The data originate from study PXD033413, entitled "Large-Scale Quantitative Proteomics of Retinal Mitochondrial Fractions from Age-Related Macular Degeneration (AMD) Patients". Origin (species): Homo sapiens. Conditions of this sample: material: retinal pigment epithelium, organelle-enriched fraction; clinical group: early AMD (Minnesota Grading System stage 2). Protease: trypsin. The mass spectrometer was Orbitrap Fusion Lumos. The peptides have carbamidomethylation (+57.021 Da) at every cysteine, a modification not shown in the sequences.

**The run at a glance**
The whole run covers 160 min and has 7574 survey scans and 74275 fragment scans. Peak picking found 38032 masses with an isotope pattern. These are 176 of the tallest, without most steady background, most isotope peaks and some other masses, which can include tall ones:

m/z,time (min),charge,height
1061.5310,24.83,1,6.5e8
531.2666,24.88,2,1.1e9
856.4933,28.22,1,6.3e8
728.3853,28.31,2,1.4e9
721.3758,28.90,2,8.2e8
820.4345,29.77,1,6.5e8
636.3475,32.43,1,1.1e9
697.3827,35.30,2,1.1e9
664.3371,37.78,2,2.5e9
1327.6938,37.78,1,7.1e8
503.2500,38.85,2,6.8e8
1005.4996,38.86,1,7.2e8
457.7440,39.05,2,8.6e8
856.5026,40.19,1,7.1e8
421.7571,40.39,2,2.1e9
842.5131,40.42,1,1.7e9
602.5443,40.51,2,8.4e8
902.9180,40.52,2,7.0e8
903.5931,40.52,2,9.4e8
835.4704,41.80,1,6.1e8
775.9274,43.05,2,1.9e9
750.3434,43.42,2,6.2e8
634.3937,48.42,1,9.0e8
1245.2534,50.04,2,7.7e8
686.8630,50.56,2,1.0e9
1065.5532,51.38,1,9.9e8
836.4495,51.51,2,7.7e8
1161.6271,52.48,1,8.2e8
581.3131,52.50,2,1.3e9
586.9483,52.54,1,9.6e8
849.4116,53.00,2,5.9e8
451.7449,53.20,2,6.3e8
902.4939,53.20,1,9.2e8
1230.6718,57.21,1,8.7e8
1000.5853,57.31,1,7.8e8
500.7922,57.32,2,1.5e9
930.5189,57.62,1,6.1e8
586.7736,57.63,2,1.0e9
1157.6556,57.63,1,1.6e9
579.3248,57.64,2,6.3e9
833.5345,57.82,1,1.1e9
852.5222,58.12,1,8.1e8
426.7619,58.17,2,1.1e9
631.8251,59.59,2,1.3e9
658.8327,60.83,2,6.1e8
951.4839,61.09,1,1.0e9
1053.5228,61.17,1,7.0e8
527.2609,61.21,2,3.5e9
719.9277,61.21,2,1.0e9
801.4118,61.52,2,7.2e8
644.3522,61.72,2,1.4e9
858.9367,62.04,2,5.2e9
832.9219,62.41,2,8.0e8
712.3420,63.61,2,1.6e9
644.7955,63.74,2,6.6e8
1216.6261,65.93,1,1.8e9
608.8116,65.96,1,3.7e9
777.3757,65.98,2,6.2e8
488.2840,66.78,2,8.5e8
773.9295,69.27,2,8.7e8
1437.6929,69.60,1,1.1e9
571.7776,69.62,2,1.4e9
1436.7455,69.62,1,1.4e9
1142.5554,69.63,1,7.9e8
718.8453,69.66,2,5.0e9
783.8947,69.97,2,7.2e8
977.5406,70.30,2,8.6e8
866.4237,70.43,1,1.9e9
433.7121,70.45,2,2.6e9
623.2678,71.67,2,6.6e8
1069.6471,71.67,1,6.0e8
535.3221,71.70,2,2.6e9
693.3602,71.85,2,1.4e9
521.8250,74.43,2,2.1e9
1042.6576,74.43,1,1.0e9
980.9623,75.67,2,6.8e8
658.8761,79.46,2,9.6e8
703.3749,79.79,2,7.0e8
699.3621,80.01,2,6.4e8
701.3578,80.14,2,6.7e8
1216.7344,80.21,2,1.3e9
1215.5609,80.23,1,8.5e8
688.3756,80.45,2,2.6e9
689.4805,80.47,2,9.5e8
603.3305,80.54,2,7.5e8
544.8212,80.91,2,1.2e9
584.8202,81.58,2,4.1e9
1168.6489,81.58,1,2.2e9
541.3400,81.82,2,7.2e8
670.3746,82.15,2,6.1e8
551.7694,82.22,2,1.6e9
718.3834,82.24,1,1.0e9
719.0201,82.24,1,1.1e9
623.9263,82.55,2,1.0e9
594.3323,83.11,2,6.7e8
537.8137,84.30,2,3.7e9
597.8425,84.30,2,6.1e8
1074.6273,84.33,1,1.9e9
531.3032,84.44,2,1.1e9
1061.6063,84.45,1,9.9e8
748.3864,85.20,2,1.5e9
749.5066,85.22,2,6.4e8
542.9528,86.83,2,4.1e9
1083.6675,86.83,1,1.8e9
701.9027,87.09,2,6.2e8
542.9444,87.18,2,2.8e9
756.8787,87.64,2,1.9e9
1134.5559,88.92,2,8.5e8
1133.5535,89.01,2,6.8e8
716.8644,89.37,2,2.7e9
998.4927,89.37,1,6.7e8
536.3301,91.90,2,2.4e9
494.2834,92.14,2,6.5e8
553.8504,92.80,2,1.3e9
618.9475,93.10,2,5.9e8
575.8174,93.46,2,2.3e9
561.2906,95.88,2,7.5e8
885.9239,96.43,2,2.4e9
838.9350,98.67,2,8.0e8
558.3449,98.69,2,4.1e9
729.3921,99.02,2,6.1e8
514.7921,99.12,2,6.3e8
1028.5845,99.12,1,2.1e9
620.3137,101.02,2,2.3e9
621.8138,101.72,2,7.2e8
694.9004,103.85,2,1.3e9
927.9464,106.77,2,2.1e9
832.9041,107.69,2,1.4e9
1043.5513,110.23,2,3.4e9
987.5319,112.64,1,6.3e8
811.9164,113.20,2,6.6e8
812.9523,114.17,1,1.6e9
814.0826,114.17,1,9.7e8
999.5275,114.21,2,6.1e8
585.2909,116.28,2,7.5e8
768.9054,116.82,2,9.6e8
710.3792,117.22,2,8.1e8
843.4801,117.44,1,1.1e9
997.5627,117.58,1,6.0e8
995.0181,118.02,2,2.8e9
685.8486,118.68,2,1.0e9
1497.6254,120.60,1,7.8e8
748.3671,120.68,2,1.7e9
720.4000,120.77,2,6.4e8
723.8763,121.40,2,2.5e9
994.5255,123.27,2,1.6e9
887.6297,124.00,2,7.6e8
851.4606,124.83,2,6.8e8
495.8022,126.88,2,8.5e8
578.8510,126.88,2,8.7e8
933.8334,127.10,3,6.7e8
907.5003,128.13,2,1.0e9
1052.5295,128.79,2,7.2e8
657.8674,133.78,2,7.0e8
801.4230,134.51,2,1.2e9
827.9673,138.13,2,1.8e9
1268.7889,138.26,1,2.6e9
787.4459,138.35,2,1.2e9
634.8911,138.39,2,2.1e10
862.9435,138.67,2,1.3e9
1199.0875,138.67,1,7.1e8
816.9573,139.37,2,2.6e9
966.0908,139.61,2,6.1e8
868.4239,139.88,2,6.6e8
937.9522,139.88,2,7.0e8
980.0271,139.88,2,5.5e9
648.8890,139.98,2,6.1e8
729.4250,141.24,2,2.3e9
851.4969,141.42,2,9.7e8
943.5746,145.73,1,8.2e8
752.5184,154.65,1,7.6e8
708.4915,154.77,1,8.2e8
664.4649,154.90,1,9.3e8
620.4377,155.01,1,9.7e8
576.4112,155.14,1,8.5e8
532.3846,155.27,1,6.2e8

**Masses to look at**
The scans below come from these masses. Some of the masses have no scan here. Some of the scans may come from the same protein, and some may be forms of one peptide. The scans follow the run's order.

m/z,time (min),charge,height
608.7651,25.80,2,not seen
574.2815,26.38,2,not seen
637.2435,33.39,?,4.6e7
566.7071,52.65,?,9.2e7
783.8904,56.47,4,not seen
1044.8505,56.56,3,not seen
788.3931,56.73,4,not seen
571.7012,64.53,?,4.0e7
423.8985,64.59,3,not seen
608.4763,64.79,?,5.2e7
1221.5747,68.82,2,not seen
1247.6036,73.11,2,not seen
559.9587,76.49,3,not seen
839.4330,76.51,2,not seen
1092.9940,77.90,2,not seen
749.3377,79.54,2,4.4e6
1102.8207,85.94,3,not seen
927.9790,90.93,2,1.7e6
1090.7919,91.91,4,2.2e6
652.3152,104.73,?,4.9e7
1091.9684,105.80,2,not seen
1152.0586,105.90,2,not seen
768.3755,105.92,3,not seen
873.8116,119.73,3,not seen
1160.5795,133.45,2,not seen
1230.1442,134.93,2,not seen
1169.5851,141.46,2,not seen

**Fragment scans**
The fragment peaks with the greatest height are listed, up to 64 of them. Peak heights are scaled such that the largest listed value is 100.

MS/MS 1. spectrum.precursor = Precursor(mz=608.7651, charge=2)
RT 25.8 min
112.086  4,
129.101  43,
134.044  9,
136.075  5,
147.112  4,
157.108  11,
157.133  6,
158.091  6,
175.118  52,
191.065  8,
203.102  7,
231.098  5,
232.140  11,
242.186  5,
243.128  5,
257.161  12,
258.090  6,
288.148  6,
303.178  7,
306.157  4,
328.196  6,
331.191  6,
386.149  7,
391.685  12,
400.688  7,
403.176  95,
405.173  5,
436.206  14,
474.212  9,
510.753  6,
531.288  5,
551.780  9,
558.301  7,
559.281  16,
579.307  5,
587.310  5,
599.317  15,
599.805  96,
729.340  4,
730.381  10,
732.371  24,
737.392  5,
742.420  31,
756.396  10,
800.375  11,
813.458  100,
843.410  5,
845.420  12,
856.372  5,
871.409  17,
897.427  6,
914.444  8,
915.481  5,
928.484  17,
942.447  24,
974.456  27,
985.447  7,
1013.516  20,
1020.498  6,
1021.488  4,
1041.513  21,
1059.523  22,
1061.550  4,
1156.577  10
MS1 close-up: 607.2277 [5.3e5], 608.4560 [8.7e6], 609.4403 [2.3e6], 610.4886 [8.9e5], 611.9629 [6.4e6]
Plausible peptides:
* LASNHLTCEGD, 55%
From: Low-density lipoprotein receptor-related protein 2 (LRP2, P98164), if the peptide is right
Explained peaks:
ion	m/z
y1	134.04
y2	191.07
b7	737.39
b8	897.43
a2	157.13

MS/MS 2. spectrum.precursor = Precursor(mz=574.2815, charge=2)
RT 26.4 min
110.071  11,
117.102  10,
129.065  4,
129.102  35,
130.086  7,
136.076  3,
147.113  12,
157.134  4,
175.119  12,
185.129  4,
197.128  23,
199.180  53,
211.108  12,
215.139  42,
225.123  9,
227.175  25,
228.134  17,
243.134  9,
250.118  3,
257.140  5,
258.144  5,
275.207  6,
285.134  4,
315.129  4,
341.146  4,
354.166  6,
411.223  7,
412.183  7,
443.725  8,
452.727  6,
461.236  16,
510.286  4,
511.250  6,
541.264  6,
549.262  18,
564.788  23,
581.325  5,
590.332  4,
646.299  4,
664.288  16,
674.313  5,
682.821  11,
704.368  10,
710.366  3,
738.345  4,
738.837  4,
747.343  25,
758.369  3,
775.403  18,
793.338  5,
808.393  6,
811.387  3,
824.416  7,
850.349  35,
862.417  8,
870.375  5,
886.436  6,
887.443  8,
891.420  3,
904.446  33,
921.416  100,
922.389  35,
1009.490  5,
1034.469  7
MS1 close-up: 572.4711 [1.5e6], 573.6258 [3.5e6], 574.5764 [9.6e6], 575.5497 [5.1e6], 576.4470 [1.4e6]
Plausible peptides:
* LLAGEDGTSER, 99%
From: LIM and calponin homology domains-containing protein 1 (LIMCH1, Q9UPQ0)
Explained peaks:
ion	m/z
y1	175.12
y5	549.26
y6	664.29
y7	793.34
y8	850.35
y10	1034.47
b2	227.18
a2	199.18
Probably co-isolated: VQPNEAVYTK/2 at m/z 574.80, with y1 147.11, b2 228.13, y3 411.22, y5 581.33, y6 710.37, y7 824.42

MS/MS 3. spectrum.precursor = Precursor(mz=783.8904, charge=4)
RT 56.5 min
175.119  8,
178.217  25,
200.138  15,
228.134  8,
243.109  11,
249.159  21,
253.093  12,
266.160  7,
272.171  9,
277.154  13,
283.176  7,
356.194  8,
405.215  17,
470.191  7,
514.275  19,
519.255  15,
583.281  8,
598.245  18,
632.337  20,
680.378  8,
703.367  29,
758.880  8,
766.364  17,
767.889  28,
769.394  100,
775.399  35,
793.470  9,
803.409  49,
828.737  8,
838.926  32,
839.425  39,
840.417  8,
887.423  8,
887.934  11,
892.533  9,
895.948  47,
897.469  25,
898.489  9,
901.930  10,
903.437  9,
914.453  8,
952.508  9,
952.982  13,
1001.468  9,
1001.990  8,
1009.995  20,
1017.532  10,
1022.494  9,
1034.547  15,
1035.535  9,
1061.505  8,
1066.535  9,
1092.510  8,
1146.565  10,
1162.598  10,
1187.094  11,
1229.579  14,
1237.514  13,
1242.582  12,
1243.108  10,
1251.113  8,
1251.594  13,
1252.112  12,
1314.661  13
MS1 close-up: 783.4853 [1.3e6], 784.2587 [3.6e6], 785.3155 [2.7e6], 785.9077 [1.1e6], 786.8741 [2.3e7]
Plausible peptides:
* IYQNIQD(-h2o)GSLDLNAAESGVQHKPSAPQGGR, 65%
* IYQNIQDGS(-h2o)LDLNAAESGVQHKPSAPQGGR, 15%
Too few site-determining ions to place the modification firmly.
From: Ras-related protein Rab-14 (RAB14, P61106)
Explained peaks, taking the likeliest candidate:
ion	m/z
y1	175.12
y5	514.28
y8	769.39
y10	1034.55
y11	1162.60
y14++	703.37
y15++	767.89
y16++	803.41
y17++	838.93
y18++	895.95
y20++	1010.00
y21++	1066.54
y24++	1187.09
y25++	1251.11
b2	277.15
b3	405.22
b4	519.26
b5	632.34
b9	1001.47
b11	1229.58
y10-NH3	1017.53
y15-H2O++	758.88
y18-NH3++	887.42
y25-NH3++	1242.58
a2	249.16
NI-CO internal	200.14
NI internal	228.13
QN internal	243.11
HK internal	266.16
QNI internal	356.19
y17++ M+1	839.43

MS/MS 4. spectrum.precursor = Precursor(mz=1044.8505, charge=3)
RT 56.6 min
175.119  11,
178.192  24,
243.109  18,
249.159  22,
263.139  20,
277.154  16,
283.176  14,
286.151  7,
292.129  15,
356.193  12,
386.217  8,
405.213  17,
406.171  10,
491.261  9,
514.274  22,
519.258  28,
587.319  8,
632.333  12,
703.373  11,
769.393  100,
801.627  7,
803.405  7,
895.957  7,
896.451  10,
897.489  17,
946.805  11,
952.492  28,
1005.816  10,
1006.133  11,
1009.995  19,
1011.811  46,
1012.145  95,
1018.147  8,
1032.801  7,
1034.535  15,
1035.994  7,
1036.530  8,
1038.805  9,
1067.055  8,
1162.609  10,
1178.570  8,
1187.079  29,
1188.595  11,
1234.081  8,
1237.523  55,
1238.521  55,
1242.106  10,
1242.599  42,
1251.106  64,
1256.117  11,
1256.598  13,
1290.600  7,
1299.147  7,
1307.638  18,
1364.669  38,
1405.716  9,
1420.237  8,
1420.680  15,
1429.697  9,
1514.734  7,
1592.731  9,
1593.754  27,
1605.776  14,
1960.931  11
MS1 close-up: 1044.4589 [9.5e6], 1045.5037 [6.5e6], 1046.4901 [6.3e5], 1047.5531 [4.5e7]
Plausible peptides:
* IYQNIQD(-h2o)GSLDLNAAESGVQHKPSAPQGGR, 65%
* IYQNIQDGS(-h2o)LDLNAAESGVQHKPSAPQGGR, 15%
* IYQNIQDGSLD(-h2o)LNAAESGVQHKPSAPQGGR, 5%
Too few site-determining ions to place the modification firmly.
From: Ras-related protein Rab-14 (RAB14, P61106)
Explained peaks, taking the likeliest candidate:
ion	m/z
y1	175.12
y5	514.27
y8	769.39
y9	897.49
y10	1034.54
y11	1162.61
y14	1405.72
y14++	703.37
y16++	803.41
y18++	895.96
y19++	952.49
y20++	1010.00
y24++	1187.08
y25++	1251.11
y26++	1307.64
y27++	1364.67
b2	277.15
b3	405.21
b4	519.26
b5	632.33
y24-NH3++	1178.57
y25-H2O++	1242.11
y25-NH3++	1242.60
y26-NH3++	1299.15
a2	249.16
a4	491.26
QN internal	243.11
YQ internal	292.13
QNI internal	356.19
YQN internal	406.17
y18++ M+1	896.45

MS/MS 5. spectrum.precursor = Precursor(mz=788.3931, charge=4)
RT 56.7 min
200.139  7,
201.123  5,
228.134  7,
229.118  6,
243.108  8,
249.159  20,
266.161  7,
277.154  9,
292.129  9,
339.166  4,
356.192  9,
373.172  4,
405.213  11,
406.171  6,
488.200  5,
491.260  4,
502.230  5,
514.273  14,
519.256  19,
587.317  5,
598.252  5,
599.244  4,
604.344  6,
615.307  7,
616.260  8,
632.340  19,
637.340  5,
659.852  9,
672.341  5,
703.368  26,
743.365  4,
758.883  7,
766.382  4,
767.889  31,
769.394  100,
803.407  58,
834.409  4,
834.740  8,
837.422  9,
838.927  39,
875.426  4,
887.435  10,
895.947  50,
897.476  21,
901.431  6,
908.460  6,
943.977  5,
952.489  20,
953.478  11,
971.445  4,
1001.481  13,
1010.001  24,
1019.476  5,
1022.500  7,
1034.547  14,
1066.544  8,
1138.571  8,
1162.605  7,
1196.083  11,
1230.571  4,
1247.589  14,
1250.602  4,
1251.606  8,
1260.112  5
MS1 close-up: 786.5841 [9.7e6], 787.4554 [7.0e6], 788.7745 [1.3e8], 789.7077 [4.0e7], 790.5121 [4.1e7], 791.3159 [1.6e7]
Plausible peptides:
* IYQNIQDGSLDLNAAESGVQHKPSAPQGGR, 99%
From: Ras-related protein Rab-14 (RAB14, P61106)
Explained peaks:
ion	m/z
y5	514.27
y7	672.34
y8	769.39
y10	1034.55
y11	1162.61
y13++	659.85
y14++	703.37
y15++	767.89
y16++	803.41
y17++	838.93
y18++	895.95
y19++	952.49
y20++	1010.00
y21++	1066.54
y23++	1138.57
y24++	1196.08
y25++	1260.11
b2	277.15
b3	405.21
b4	519.26
b5	632.34
b7	875.43
b9	1019.48
b11	1247.59
y15-H2O++	758.88
y18-NH3++	887.44
y19-NH3++	943.98
y25-NH3++	1251.61
b4-NH3	502.23
b5-NH3	615.31
b6-NH3	743.37
b11-NH3	1230.57
a2	249.16
a4	491.26
a5	604.34
NI-CO internal	200.14
SL internal	201.12
NI internal	228.13
LD internal	229.12
QN internal	243.11
HK internal	266.16
YQ internal	292.13
QNI internal	356.19
DGSL internal	373.17
YQN internal	406.17

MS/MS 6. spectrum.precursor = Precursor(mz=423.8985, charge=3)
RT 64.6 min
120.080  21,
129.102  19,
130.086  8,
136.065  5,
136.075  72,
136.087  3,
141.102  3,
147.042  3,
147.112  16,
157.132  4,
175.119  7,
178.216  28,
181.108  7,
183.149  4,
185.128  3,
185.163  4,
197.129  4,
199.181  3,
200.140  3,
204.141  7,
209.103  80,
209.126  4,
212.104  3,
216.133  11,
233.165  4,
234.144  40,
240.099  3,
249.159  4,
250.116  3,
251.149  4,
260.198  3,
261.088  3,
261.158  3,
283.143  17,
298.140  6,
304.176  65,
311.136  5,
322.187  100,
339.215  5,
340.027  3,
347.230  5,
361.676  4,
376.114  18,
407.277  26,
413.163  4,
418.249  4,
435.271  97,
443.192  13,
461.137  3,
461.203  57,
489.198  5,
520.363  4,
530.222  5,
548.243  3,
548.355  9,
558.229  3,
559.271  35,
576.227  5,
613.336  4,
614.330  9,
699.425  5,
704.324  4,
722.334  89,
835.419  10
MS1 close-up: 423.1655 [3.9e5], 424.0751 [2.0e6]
Plausible peptides:
* HALIIYD(-h2o)DLSK, 45%
* HALIIYDD(-h2o)LSK, 45%
Too few site-determining ions to place the modification firmly.
From: ATP synthase F(1) complex subunit alpha, mitochondrial (ATP5F1A, P25705)
Explained peaks, taking the likeliest candidate:
ion	m/z
y1	147.11
y2	234.14
y3	347.23
y5	559.27
y6	722.33
y7	835.42
b2	209.10
b3	322.19
b4	435.27
b5	548.36
y1-H2O	129.10
y1-NH3	130.09
y2-H2O	216.13
y6-H2O	704.32
b3-H2O	304.18
a2	181.11
a4	407.28
a5	520.36
AL-CO internal	157.13
AL internal	185.13
YD(-h2o) internal	261.09
YD(-h2o)D internal	376.11
D(-h2o)DLS internal	413.16
IYD(-h2o)D internal	489.20
imm(Y)	136.08

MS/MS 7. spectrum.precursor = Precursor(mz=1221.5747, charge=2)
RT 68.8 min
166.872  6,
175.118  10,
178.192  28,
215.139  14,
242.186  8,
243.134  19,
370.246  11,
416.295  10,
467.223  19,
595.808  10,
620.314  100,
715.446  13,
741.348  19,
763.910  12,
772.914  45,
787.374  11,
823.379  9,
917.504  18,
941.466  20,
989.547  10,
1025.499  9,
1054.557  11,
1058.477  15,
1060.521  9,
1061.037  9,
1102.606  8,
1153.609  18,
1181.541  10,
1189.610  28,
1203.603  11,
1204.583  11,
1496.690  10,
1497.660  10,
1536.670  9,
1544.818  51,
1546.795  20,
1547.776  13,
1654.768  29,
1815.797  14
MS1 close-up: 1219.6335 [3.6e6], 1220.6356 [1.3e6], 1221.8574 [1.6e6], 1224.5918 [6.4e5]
Plausible peptides:
* LKQQECPECDVLSLGTYSASR via the M+1 peak, 90%
From: Alpha-1,6-mannosyl-glycoprotein 2-beta-N-acetylglucosaminyltransferase (MGAT2, Q10469)
Explained peaks:
ion	m/z
y1	175.12
y7	741.35
y9	941.47
y10	1054.56
y11	1153.61
y15	1654.77
b2	242.19
b3	370.25
b6	787.37

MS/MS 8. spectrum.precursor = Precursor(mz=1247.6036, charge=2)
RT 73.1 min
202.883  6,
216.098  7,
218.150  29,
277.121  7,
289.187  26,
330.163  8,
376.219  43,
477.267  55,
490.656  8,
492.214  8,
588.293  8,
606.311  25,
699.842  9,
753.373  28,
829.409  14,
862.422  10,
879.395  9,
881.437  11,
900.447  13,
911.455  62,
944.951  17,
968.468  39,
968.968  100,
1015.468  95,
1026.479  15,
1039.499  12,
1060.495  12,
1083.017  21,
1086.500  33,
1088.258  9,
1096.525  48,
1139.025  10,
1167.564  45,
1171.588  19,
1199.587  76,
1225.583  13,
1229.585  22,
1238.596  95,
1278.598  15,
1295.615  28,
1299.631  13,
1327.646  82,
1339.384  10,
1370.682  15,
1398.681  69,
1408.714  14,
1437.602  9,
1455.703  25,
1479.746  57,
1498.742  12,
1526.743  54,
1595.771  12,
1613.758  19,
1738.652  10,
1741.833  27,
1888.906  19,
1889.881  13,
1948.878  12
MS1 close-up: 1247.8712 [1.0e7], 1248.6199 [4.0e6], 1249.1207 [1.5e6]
Plausible peptides:
* LSELDDRADALQAGASQFETSAAK, 99%
From: Vesicle-associated membrane protein 2 (VAMP2, P63027) (or a close relative)
Explained peaks:
ion	m/z
y2	218.15
y3	289.19
y4	376.22
y5	477.27
y6	606.31
y7	753.37
y8	881.44
y9	968.47
y10	1039.50
y11	1096.53
y12	1167.56
y13	1295.62
y14	1408.71
y15	1479.75
y18++	911.46
y19++	968.97
y20++	1026.48
y21++	1083.02
b3	330.16
b7	829.41
b8	900.45
b9	1015.47
b10	1086.50
b11	1199.59
b12	1327.65
b13	1398.68
b13++	699.84
b14	1455.70
b15	1526.74
b16	1613.76
b17	1741.83
b18	1888.91
b18++	944.95
b22++	1139.03
y6-H2O	588.29
y13-NH3	1278.60
b16-H2O	1595.77
b17-H2O++	862.42
a11	1171.59
a13	1370.68
a15	1498.74
p-H2O++	1238.60
SQ internal	216.10

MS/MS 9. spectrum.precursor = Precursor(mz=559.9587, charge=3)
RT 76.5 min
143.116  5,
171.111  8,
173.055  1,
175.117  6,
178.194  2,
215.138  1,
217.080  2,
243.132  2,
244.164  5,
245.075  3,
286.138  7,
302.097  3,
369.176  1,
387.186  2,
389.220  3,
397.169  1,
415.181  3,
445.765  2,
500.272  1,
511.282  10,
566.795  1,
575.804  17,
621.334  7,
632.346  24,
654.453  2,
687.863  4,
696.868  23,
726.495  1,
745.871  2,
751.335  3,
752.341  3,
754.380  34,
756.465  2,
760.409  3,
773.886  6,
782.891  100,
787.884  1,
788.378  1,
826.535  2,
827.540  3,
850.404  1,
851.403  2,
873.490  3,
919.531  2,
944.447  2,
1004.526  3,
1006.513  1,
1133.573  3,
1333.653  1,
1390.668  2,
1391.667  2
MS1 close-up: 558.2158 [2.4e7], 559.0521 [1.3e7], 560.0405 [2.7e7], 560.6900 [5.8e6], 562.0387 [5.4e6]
Plausible peptides:
* LGDELEMIRPSVYR, 99%
From: Bcl-2-related ovarian killer protein (BOK, Q9UMX3)
Explained peaks:
ion	m/z
y1	175.12
y5	621.33
y6++	389.22
y7++	445.77
y8++	511.28
y9++	575.80
y10++	632.35
y11++	696.87
y12++	754.38
y13++	782.89
b2	171.11
b3	286.14
b4	415.18
y6-NH3	760.41
y7-NH3	873.49
y8-NH3	1004.53
y9-NH3	1133.57
y9-H2O++	566.80
y11-H2O++	687.86
y12-NH3++	745.87
y13-H2O++	773.89
b4-H2O	397.17
a2	143.12
a4	387.19
GD internal	173.06
EL-CO internal	215.14
DE-CO internal	217.08
EL internal	243.13
DE internal	245.08
GDE internal	302.10

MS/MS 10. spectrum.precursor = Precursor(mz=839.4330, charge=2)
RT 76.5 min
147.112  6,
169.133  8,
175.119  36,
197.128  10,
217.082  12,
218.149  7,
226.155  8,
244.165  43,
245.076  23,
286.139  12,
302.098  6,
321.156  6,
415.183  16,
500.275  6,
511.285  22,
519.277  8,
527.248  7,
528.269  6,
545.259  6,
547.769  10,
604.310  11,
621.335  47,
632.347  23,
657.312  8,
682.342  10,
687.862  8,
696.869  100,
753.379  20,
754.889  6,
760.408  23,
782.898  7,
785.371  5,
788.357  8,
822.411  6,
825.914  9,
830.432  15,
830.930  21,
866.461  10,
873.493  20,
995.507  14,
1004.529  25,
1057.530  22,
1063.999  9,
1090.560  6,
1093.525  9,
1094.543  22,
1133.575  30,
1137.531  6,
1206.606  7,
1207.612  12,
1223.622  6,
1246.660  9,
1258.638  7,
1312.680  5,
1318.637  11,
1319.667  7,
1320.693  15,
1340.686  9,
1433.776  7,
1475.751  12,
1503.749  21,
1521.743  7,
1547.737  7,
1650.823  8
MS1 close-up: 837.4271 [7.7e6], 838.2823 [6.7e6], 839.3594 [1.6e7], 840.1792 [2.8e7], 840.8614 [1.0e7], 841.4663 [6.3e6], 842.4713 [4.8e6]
The same neutral mass as scan 9, at another charge and at about the same time. Shared peaks include that scan's b3, b4, y1, y5, y8++, y10++, y11++ and y13++.
Plausible peptides:
* LGDELEMIRPSVYR, 99%
From: Bcl-2-related ovarian killer protein (BOK, Q9UMX3)
Explained peaks:
ion	m/z
y1	175.12
y5	621.34
y8++	511.29
y10++	632.35
y11++	696.87
y13++	782.90
b3	286.14
b4	415.18
b5	528.27
b6	657.31
b7	788.36
b9	1057.53
b12	1340.69
b13	1503.75
y2-NH3	321.16
y5-NH3	604.31
y6-NH3	760.41
y7-NH3	873.49
y8-NH3	1004.53
y9-NH3	1133.58
y10-NH3	1246.66
y11-H2O++	687.86
y13-NH3	1547.74
b11-H2O	1223.62
a5	500.28
a13	1475.75
p-H2O++	830.43
p-NH3++	830.93
DE-CO internal	217.08
DE internal	245.08
GDE internal	302.10

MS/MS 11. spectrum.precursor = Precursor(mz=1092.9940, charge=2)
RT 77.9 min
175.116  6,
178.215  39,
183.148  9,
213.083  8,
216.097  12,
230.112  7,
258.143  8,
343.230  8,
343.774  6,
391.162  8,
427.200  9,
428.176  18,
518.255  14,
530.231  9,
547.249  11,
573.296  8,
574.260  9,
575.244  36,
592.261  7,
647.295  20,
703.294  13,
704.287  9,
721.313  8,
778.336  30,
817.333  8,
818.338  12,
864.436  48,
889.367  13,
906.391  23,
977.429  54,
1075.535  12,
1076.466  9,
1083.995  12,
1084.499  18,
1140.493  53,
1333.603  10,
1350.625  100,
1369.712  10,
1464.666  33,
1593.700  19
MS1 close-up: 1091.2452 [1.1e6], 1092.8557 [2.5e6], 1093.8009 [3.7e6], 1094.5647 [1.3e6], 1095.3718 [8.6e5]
Plausible peptides:
* QTTNFENPIYAQMENEQK, 99%
From: Low-density lipoprotein receptor-related protein 2 (LRP2, P98164)
Explained peaks:
ion	m/z
y4	518.26
y5	647.30
y6	778.34
y7	906.39
y8	977.43
y9	1140.49
y11	1350.63
y12	1464.67
y13	1593.70
b2	230.11
b5	592.26
b6	721.31
y2-NH3	258.14
y7-NH3	889.37
y11-NH3	1333.60
b2-NH3	213.08
b4-NH3	428.18
b5-H2O	574.26
b5-NH3	575.24
b6-H2O	703.29
b6-NH3	704.29
b7-H2O	817.33
p-H2O++	1084.00
TN internal	216.10
NFE internal	391.16
PIYAQ internal	573.30
p-H2O++ M+1	1084.50

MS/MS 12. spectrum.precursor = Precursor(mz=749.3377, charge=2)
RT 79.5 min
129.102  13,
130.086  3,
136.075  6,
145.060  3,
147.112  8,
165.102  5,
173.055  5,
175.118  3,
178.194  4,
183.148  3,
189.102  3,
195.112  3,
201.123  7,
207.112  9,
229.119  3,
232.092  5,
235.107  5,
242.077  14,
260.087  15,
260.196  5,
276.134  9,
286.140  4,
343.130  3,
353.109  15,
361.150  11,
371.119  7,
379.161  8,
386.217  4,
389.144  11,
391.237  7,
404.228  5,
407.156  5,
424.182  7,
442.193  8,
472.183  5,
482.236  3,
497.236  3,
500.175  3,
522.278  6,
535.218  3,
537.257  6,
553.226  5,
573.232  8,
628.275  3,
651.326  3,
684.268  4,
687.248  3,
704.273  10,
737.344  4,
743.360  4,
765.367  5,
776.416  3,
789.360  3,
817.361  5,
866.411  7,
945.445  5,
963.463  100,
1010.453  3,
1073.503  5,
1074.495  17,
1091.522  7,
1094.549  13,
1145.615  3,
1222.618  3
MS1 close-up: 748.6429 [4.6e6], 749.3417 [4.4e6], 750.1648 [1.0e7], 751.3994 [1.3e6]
Plausible peptides: no confident match

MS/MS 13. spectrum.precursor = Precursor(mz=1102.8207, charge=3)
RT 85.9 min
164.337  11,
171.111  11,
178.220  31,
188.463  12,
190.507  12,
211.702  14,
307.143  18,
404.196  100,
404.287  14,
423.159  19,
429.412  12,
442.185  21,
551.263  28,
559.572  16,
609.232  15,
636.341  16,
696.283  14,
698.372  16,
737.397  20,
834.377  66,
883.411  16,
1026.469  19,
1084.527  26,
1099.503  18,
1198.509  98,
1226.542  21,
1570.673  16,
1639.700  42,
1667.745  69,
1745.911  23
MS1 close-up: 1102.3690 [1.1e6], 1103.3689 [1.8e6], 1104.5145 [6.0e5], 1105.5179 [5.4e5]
Plausible peptides:
* LASNHLTCEGDPTNEPPTEQCGLFSFPCK, 90%
From: Low-density lipoprotein receptor-related protein 2 (LRP2, P98164)
Explained peaks:
ion	m/z
y2	307.14
y3	404.20
y4	551.26
y13	1570.67
y14	1667.75
y14++	834.38
b6	636.34
b7	737.40
b9	1026.47
b11	1198.51
b15	1639.70
y10-NH3	1226.54
GL internal	171.11

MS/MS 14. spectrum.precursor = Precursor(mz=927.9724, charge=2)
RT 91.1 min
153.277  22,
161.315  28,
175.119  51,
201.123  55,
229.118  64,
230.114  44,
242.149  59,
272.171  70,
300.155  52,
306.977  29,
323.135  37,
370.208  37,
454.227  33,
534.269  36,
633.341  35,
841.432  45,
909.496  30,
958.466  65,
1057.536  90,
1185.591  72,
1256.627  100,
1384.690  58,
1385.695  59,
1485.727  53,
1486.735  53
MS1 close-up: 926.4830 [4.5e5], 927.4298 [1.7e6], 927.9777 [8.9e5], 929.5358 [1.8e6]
Plausible peptides:
* LQQTQAQVD(-h2o)EVVDIMR, 75%
* LQQTQAQVDE(-h2o)VVDIMR, 10%
Too few site-determining ions to place the modification firmly.
From: Vesicle-associated membrane protein 2 (VAMP2, P63027)
Explained peaks, taking the likeliest candidate:
ion	m/z
y1	175.12
y4	534.27
y5	633.34
y8	958.47
y9	1057.54
y10	1185.59
y11	1256.63
y12	1384.69
y13	1485.73
b2	242.15
b3	370.21
b4-NH3	454.23
EV-CO internal	201.12
EV internal	229.12
QT internal	230.11
y12 M+1	1385.70
y13 M+1	1486.74

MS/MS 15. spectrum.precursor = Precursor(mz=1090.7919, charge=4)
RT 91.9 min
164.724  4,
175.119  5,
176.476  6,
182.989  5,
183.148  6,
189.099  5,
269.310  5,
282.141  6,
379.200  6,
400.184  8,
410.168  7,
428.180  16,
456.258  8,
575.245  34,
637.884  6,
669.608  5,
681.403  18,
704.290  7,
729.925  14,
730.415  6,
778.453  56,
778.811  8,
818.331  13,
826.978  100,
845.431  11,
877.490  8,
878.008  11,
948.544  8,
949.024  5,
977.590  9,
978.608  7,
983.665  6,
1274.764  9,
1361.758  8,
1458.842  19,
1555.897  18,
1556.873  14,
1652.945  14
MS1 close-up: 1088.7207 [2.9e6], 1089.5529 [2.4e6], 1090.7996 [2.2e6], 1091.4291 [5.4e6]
Plausible peptides:
* (pyro)-QTTNFENPIYAQMENEQKESVAATPPPSPSLPAKPKPPSR, 90%
From: Low-density lipoprotein receptor-related protein 2 (LRP2, P98164)
Explained peaks:
ion	m/z
y1	175.12
y4	456.26
y6	681.40
y9	977.59
y12	1274.76
y12++	637.88
y14	1458.84
y14++	729.93
y15	1555.90
y15++	778.45
y16	1652.95
y16++	826.98
y17++	877.49
y19++	948.54
b4	428.18
b5	575.25
b6	704.29
b7	818.33
b4-H2O	410.17
a4	400.18
PPPS internal	379.20

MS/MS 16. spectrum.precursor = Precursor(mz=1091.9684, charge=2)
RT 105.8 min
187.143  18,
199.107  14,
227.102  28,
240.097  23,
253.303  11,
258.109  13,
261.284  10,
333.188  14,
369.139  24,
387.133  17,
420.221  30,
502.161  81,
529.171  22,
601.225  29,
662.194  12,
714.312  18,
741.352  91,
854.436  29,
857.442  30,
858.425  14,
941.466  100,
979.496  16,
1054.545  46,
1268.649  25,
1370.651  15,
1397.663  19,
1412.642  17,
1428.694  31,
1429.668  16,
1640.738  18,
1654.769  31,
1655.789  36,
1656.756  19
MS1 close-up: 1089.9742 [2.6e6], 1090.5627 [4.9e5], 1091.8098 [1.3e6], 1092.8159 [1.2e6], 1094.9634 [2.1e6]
Plausible peptides:
* (pyro)-QQECPECDVLSLGTYSASR, 99%
From: Alpha-1,6-mannosyl-glycoprotein 2-beta-N-acetylglucosaminyltransferase (MGAT2, Q10469)
Explained peaks:
ion	m/z
y3	333.19
y4	420.22
y7	741.35
y8	854.44
y9	941.47
y10	1054.55
y12	1268.65
y15	1654.77
b2	240.10
b3	369.14
b4	529.17
PE-CO internal	199.11
PE internal	227.10
QE internal	258.11
ECP internal	387.13
PECD internal	502.16
PECDV internal	601.23
PECDVL internal	714.31

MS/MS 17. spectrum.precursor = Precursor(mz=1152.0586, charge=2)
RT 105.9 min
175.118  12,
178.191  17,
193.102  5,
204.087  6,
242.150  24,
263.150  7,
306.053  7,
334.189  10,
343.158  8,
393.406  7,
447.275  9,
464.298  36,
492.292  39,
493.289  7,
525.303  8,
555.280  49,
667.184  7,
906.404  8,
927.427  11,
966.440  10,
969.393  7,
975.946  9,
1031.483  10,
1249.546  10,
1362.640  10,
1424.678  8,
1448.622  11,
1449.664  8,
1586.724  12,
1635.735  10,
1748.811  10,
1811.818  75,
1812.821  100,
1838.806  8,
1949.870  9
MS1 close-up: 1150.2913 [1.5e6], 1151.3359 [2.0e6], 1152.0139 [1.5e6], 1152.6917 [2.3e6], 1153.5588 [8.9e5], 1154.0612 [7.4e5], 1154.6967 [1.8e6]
Plausible peptides:
* GLALHPQYGYLYWADWGHR, 90%
From: Low-density lipoprotein receptor-related protein 2 (LRP2, P98164)
Explained peaks:
ion	m/z
y1	175.12
y4	555.28
y7	927.43
y12	1586.72
y14	1811.82
y14++	906.40
y16++	1031.48
b3	242.15
b5	492.29
b15	1748.81
y15-NH3++	966.44
a5	464.30
y14 M+1	1812.82

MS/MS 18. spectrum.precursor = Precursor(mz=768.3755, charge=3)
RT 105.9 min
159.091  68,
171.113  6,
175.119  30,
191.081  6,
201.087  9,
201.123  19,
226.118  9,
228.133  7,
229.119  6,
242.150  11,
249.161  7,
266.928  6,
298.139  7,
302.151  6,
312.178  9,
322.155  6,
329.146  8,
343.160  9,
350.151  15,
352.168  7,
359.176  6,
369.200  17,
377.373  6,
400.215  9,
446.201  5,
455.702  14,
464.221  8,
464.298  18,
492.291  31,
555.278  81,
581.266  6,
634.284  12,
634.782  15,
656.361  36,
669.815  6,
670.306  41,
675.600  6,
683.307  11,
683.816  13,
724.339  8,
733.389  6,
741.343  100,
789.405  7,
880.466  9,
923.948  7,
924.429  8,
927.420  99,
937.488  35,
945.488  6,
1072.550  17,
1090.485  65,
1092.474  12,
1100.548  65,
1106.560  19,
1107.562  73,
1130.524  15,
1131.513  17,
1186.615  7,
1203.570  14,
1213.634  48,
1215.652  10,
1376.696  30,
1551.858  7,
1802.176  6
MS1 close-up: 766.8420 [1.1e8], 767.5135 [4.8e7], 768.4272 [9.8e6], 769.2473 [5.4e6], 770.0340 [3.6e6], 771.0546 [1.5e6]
The same neutral mass as scan 17, in a different charge state and at about the same time. The peaks in common include scan 17's b3, b5, y1, y4 and y7.
Plausible peptides:
* GLALHPQYGYLYWADWGHR, 99%
From: Low-density lipoprotein receptor-related protein 2 (LRP2, P98164)
Explained peaks:
ion	m/z
y1	175.12
y2	312.18
y3	369.20
y4	555.28
y5	670.31
y6	741.34
y7	927.42
y8	1090.49
y9	1203.57
y10++	683.82
b2	171.11
b3	242.15
b5	492.29
b8	880.47
b9	937.49
b10	1100.55
b11	1213.63
b12	1376.70
y7-NH3++	455.70
a5	464.30
a10	1072.55
PQ internal	226.12
YW-CO internal	322.16
YW internal	350.15
PQYG internal	446.20
imm(W)	159.09

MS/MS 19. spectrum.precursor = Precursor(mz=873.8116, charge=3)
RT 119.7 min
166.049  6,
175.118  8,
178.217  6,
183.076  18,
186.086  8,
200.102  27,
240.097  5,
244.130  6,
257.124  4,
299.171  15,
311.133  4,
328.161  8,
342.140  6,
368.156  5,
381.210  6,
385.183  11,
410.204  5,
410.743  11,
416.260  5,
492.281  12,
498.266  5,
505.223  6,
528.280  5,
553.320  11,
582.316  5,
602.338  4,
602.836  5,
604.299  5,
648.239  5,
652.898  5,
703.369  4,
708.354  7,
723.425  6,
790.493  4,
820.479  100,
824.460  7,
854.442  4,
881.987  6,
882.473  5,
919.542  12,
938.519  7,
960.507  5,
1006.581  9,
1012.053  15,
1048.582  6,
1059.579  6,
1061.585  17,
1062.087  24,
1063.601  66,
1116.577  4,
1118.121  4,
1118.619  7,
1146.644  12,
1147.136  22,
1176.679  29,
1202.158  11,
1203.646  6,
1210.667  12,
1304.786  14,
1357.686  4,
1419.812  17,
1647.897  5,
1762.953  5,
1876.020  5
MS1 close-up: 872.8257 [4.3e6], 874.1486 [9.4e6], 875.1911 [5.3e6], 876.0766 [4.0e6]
Plausible peptides:
* AQQGIVFLDEVDKIGSVPGIHQLR, 99%
From: ATP-dependent clpX-like chaperone, mitochondrial (CLPX, O76031)
Explained peaks:
ion	m/z
y1	175.12
y3	416.26
y4	553.32
y6	723.43
y7	820.48
y7++	410.74
y8	919.54
y9	1006.58
y10	1063.60
y11	1176.68
y12	1304.79
y12++	652.90
y13	1419.81
y15	1647.90
y15++	824.46
y16	1762.95
y16++	881.99
y17	1876.02
y17++	938.52
y18++	1012.05
y19++	1061.59
y20++	1118.12
y21++	1146.64
y22++	1210.67
b2	200.10
b3	328.16
b4	385.18
b5	498.27
y22-NH3++	1202.16
b2-NH3	183.08
b3-NH3	311.13
b4-NH3	368.16
QG internal	186.09
DK internal	244.13
QQ internal	257.12
QGI internal	299.17
y19++ M+1	1062.09
y20++ M+1	1118.62
y21++ M+1	1147.14

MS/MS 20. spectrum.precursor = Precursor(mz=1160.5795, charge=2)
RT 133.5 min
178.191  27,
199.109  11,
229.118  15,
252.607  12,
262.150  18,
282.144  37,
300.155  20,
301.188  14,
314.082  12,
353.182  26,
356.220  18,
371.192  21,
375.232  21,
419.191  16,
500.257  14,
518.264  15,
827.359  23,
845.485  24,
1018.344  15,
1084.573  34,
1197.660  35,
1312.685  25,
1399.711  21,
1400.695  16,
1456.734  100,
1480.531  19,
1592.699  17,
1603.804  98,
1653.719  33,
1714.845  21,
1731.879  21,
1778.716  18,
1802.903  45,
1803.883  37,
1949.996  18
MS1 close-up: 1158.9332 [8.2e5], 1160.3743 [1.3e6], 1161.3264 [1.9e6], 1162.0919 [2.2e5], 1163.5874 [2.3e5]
Plausible peptides:
* EVAAFAQFGSDLD(-h2o)AATQQLLSR, 85%
From: ATP synthase F(1) complex subunit alpha, mitochondrial (ATP5F1A, P25705)
Explained peaks:
ion	m/z
y2	262.15
y3	375.23
y7	845.49
y10	1084.57
y11	1197.66
y12	1312.69
y13	1399.71
y14	1456.73
y15	1603.80
y16	1731.88
y17	1802.90
b2	229.12
b3	300.16
b4	371.19
b5	518.26
y16-NH3	1714.85
b3-H2O	282.14
b4-H2O	353.18
b5-H2O	500.26

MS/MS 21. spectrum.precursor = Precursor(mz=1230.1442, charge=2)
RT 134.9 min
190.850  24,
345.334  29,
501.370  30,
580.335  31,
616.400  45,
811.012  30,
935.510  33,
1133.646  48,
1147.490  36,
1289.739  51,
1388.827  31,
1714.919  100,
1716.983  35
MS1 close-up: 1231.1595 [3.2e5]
Plausible peptides:
* GMSLNLEPDNVGVVVFGN(deam)DKLIK, 90%
From: ATP synthase F(1) complex subunit alpha, mitochondrial (ATP5F1A, P25705)
Explained peaks:
ion	m/z
y4	501.37
y5	616.40
y8	935.51
y10	1133.65
y12	1289.74
y13	1388.83
y16	1714.92

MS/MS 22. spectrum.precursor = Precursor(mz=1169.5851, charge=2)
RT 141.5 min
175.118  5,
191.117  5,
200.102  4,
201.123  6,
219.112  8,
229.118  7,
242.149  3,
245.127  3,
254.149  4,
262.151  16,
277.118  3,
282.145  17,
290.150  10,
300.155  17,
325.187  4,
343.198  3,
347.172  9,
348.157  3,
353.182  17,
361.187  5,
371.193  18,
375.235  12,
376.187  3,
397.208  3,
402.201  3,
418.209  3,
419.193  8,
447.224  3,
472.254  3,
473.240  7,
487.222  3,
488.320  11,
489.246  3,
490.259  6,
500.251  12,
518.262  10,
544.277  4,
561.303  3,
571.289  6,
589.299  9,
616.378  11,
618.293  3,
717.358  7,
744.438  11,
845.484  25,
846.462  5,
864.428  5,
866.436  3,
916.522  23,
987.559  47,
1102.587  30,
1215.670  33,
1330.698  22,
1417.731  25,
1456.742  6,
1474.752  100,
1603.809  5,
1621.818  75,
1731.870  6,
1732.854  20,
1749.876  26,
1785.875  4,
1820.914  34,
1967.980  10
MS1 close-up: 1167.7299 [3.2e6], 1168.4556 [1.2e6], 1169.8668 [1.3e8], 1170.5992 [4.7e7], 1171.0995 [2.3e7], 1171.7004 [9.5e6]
Against scan 20, the neutral mass is about 18.01 Da heavier. The peaks in common include that scan's b2, b3, b4, b5, y2, y3 and y7. Shifted by that mass: that scan's y10 to 1102.59, y11 to 1215.67, y12 to 1330.70, y13 to 1417.73, y14 to 1474.75.
Plausible peptides:
* EVAAFAQFGSDLDAATQQLLSR, 99%
From: ATP synthase F(1) complex subunit alpha, mitochondrial (ATP5F1A, P25705)
Explained peaks:
ion	m/z
y1	175.12
y2	262.15
y3	375.24
y4	488.32
y5	616.38
y6	744.44
y7	845.48
y8	916.52
y9	987.56
y10	1102.59
y11	1215.67
y12	1330.70
y13	1417.73
y14	1474.75
y15	1621.82
y16	1749.88
y17	1820.91
y18	1967.98
b2	229.12
b3	300.16
b4	371.19
b5	518.26
b6	589.30
b7	717.36
b8	864.43
y2-NH3	245.13
y14-H2O	1456.74
y15-H2O	1603.81
y16-H2O	1731.87
y16-NH3	1732.85
y16-H2O++	866.44
b3-H2O	282.15
b4-H2O	353.18
b5-H2O	500.25
b6-H2O	571.29
a2	201.12
a4	343.20
a6	561.30
AF-CO internal	191.12
AQ internal	200.10
AF internal	219.11
QL internal	242.15
AAF internal	290.15
FAQ internal	347.17
AAFA internal	361.19
AFAQ internal	418.21

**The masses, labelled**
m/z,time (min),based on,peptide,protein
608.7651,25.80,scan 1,LASNHLTCEGD (uncertain),"LRP2, if the peptide is right"
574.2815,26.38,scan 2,LLAGEDGTSER,LIMCH1
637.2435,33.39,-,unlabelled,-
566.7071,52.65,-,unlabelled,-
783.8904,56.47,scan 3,IYQNIQD(-h2o)GSLDLNAAESGVQHKPSAPQGGR (site uncertain),RAB14
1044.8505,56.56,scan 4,IYQNIQD(-h2o)GSLDLNAAESGVQHKPSAPQGGR (site uncertain),RAB14
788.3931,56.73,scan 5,IYQNIQDGSLDLNAAESGVQHKPSAPQGGR,RAB14
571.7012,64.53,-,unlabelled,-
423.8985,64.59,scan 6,HALIIYD(-h2o)DLSK (site uncertain),ATP5F1A
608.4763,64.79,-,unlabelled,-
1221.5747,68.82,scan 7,LKQQECPECDVLSLGTYSASR via the M+1 peak,MGAT2
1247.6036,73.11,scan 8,LSELDDRADALQAGASQFETSAAK,VAMP2 (or a close relative)
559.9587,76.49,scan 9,LGDELEMIRPSVYR,BOK
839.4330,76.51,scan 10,LGDELEMIRPSVYR,BOK
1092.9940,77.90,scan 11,QTTNFENPIYAQMENEQK,LRP2
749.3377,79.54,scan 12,unlabelled,-
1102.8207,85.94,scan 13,LASNHLTCEGDPTNEPPTEQCGLFSFPCK,LRP2
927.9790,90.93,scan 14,LQQTQAQVD(-h2o)EVVDIMR (site uncertain),VAMP2
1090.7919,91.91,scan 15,(pyro)-QTTNFENPIYAQMENEQKESVAATPPPSPSLPAKPKPPSR,LRP2
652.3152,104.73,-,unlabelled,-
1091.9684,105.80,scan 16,(pyro)-QQECPECDVLSLGTYSASR,MGAT2
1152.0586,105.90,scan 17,GLALHPQYGYLYWADWGHR,LRP2
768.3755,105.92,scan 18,GLALHPQYGYLYWADWGHR,LRP2
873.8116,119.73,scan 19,AQQGIVFLDEVDKIGSVPGIHQLR,CLPX
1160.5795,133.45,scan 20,EVAAFAQFGSDLD(-h2o)AATQQLLSR,ATP5F1A
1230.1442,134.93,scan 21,GMSLNLEPDNVGVVVFGN(deam)DKLIK,ATP5F1A
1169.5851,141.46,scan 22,EVAAFAQFGSDLDAATQQLLSR,ATP5F1A

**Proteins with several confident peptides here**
- Scans 6, 20, 21 and 22: 3 peptides of ATP synthase F(1) complex subunit alpha, mitochondrial (ATP5F1A, P25705). These scans cover residues 104-126, 306-316 and 442-463 of its 553 residues.
- Scans 7 and 16: 2 peptides of Alpha-1,6-mannosyl-glycoprotein 2-beta-N-acetylglucosaminyltransferase (MGAT2, Q10469). These scans cover residues 278-298 of its 447 residues.
- Scans 8 and 14: 2 peptides of Vesicle-associated membrane protein 2 (VAMP2, P63027). These scans cover residues 32-47 and 60-83 of its 116 residues. 1 of the peptides could also come from a close relative.
- Scans 11, 13, 15, 17 and 18: 4 peptides of Low-density lipoprotein receptor-related protein 2 (LRP2, P98164). These scans cover residues 1006-1034, 3325-3343 and 4589-4628 of its 4655 residues. Scan 1 may belong here too.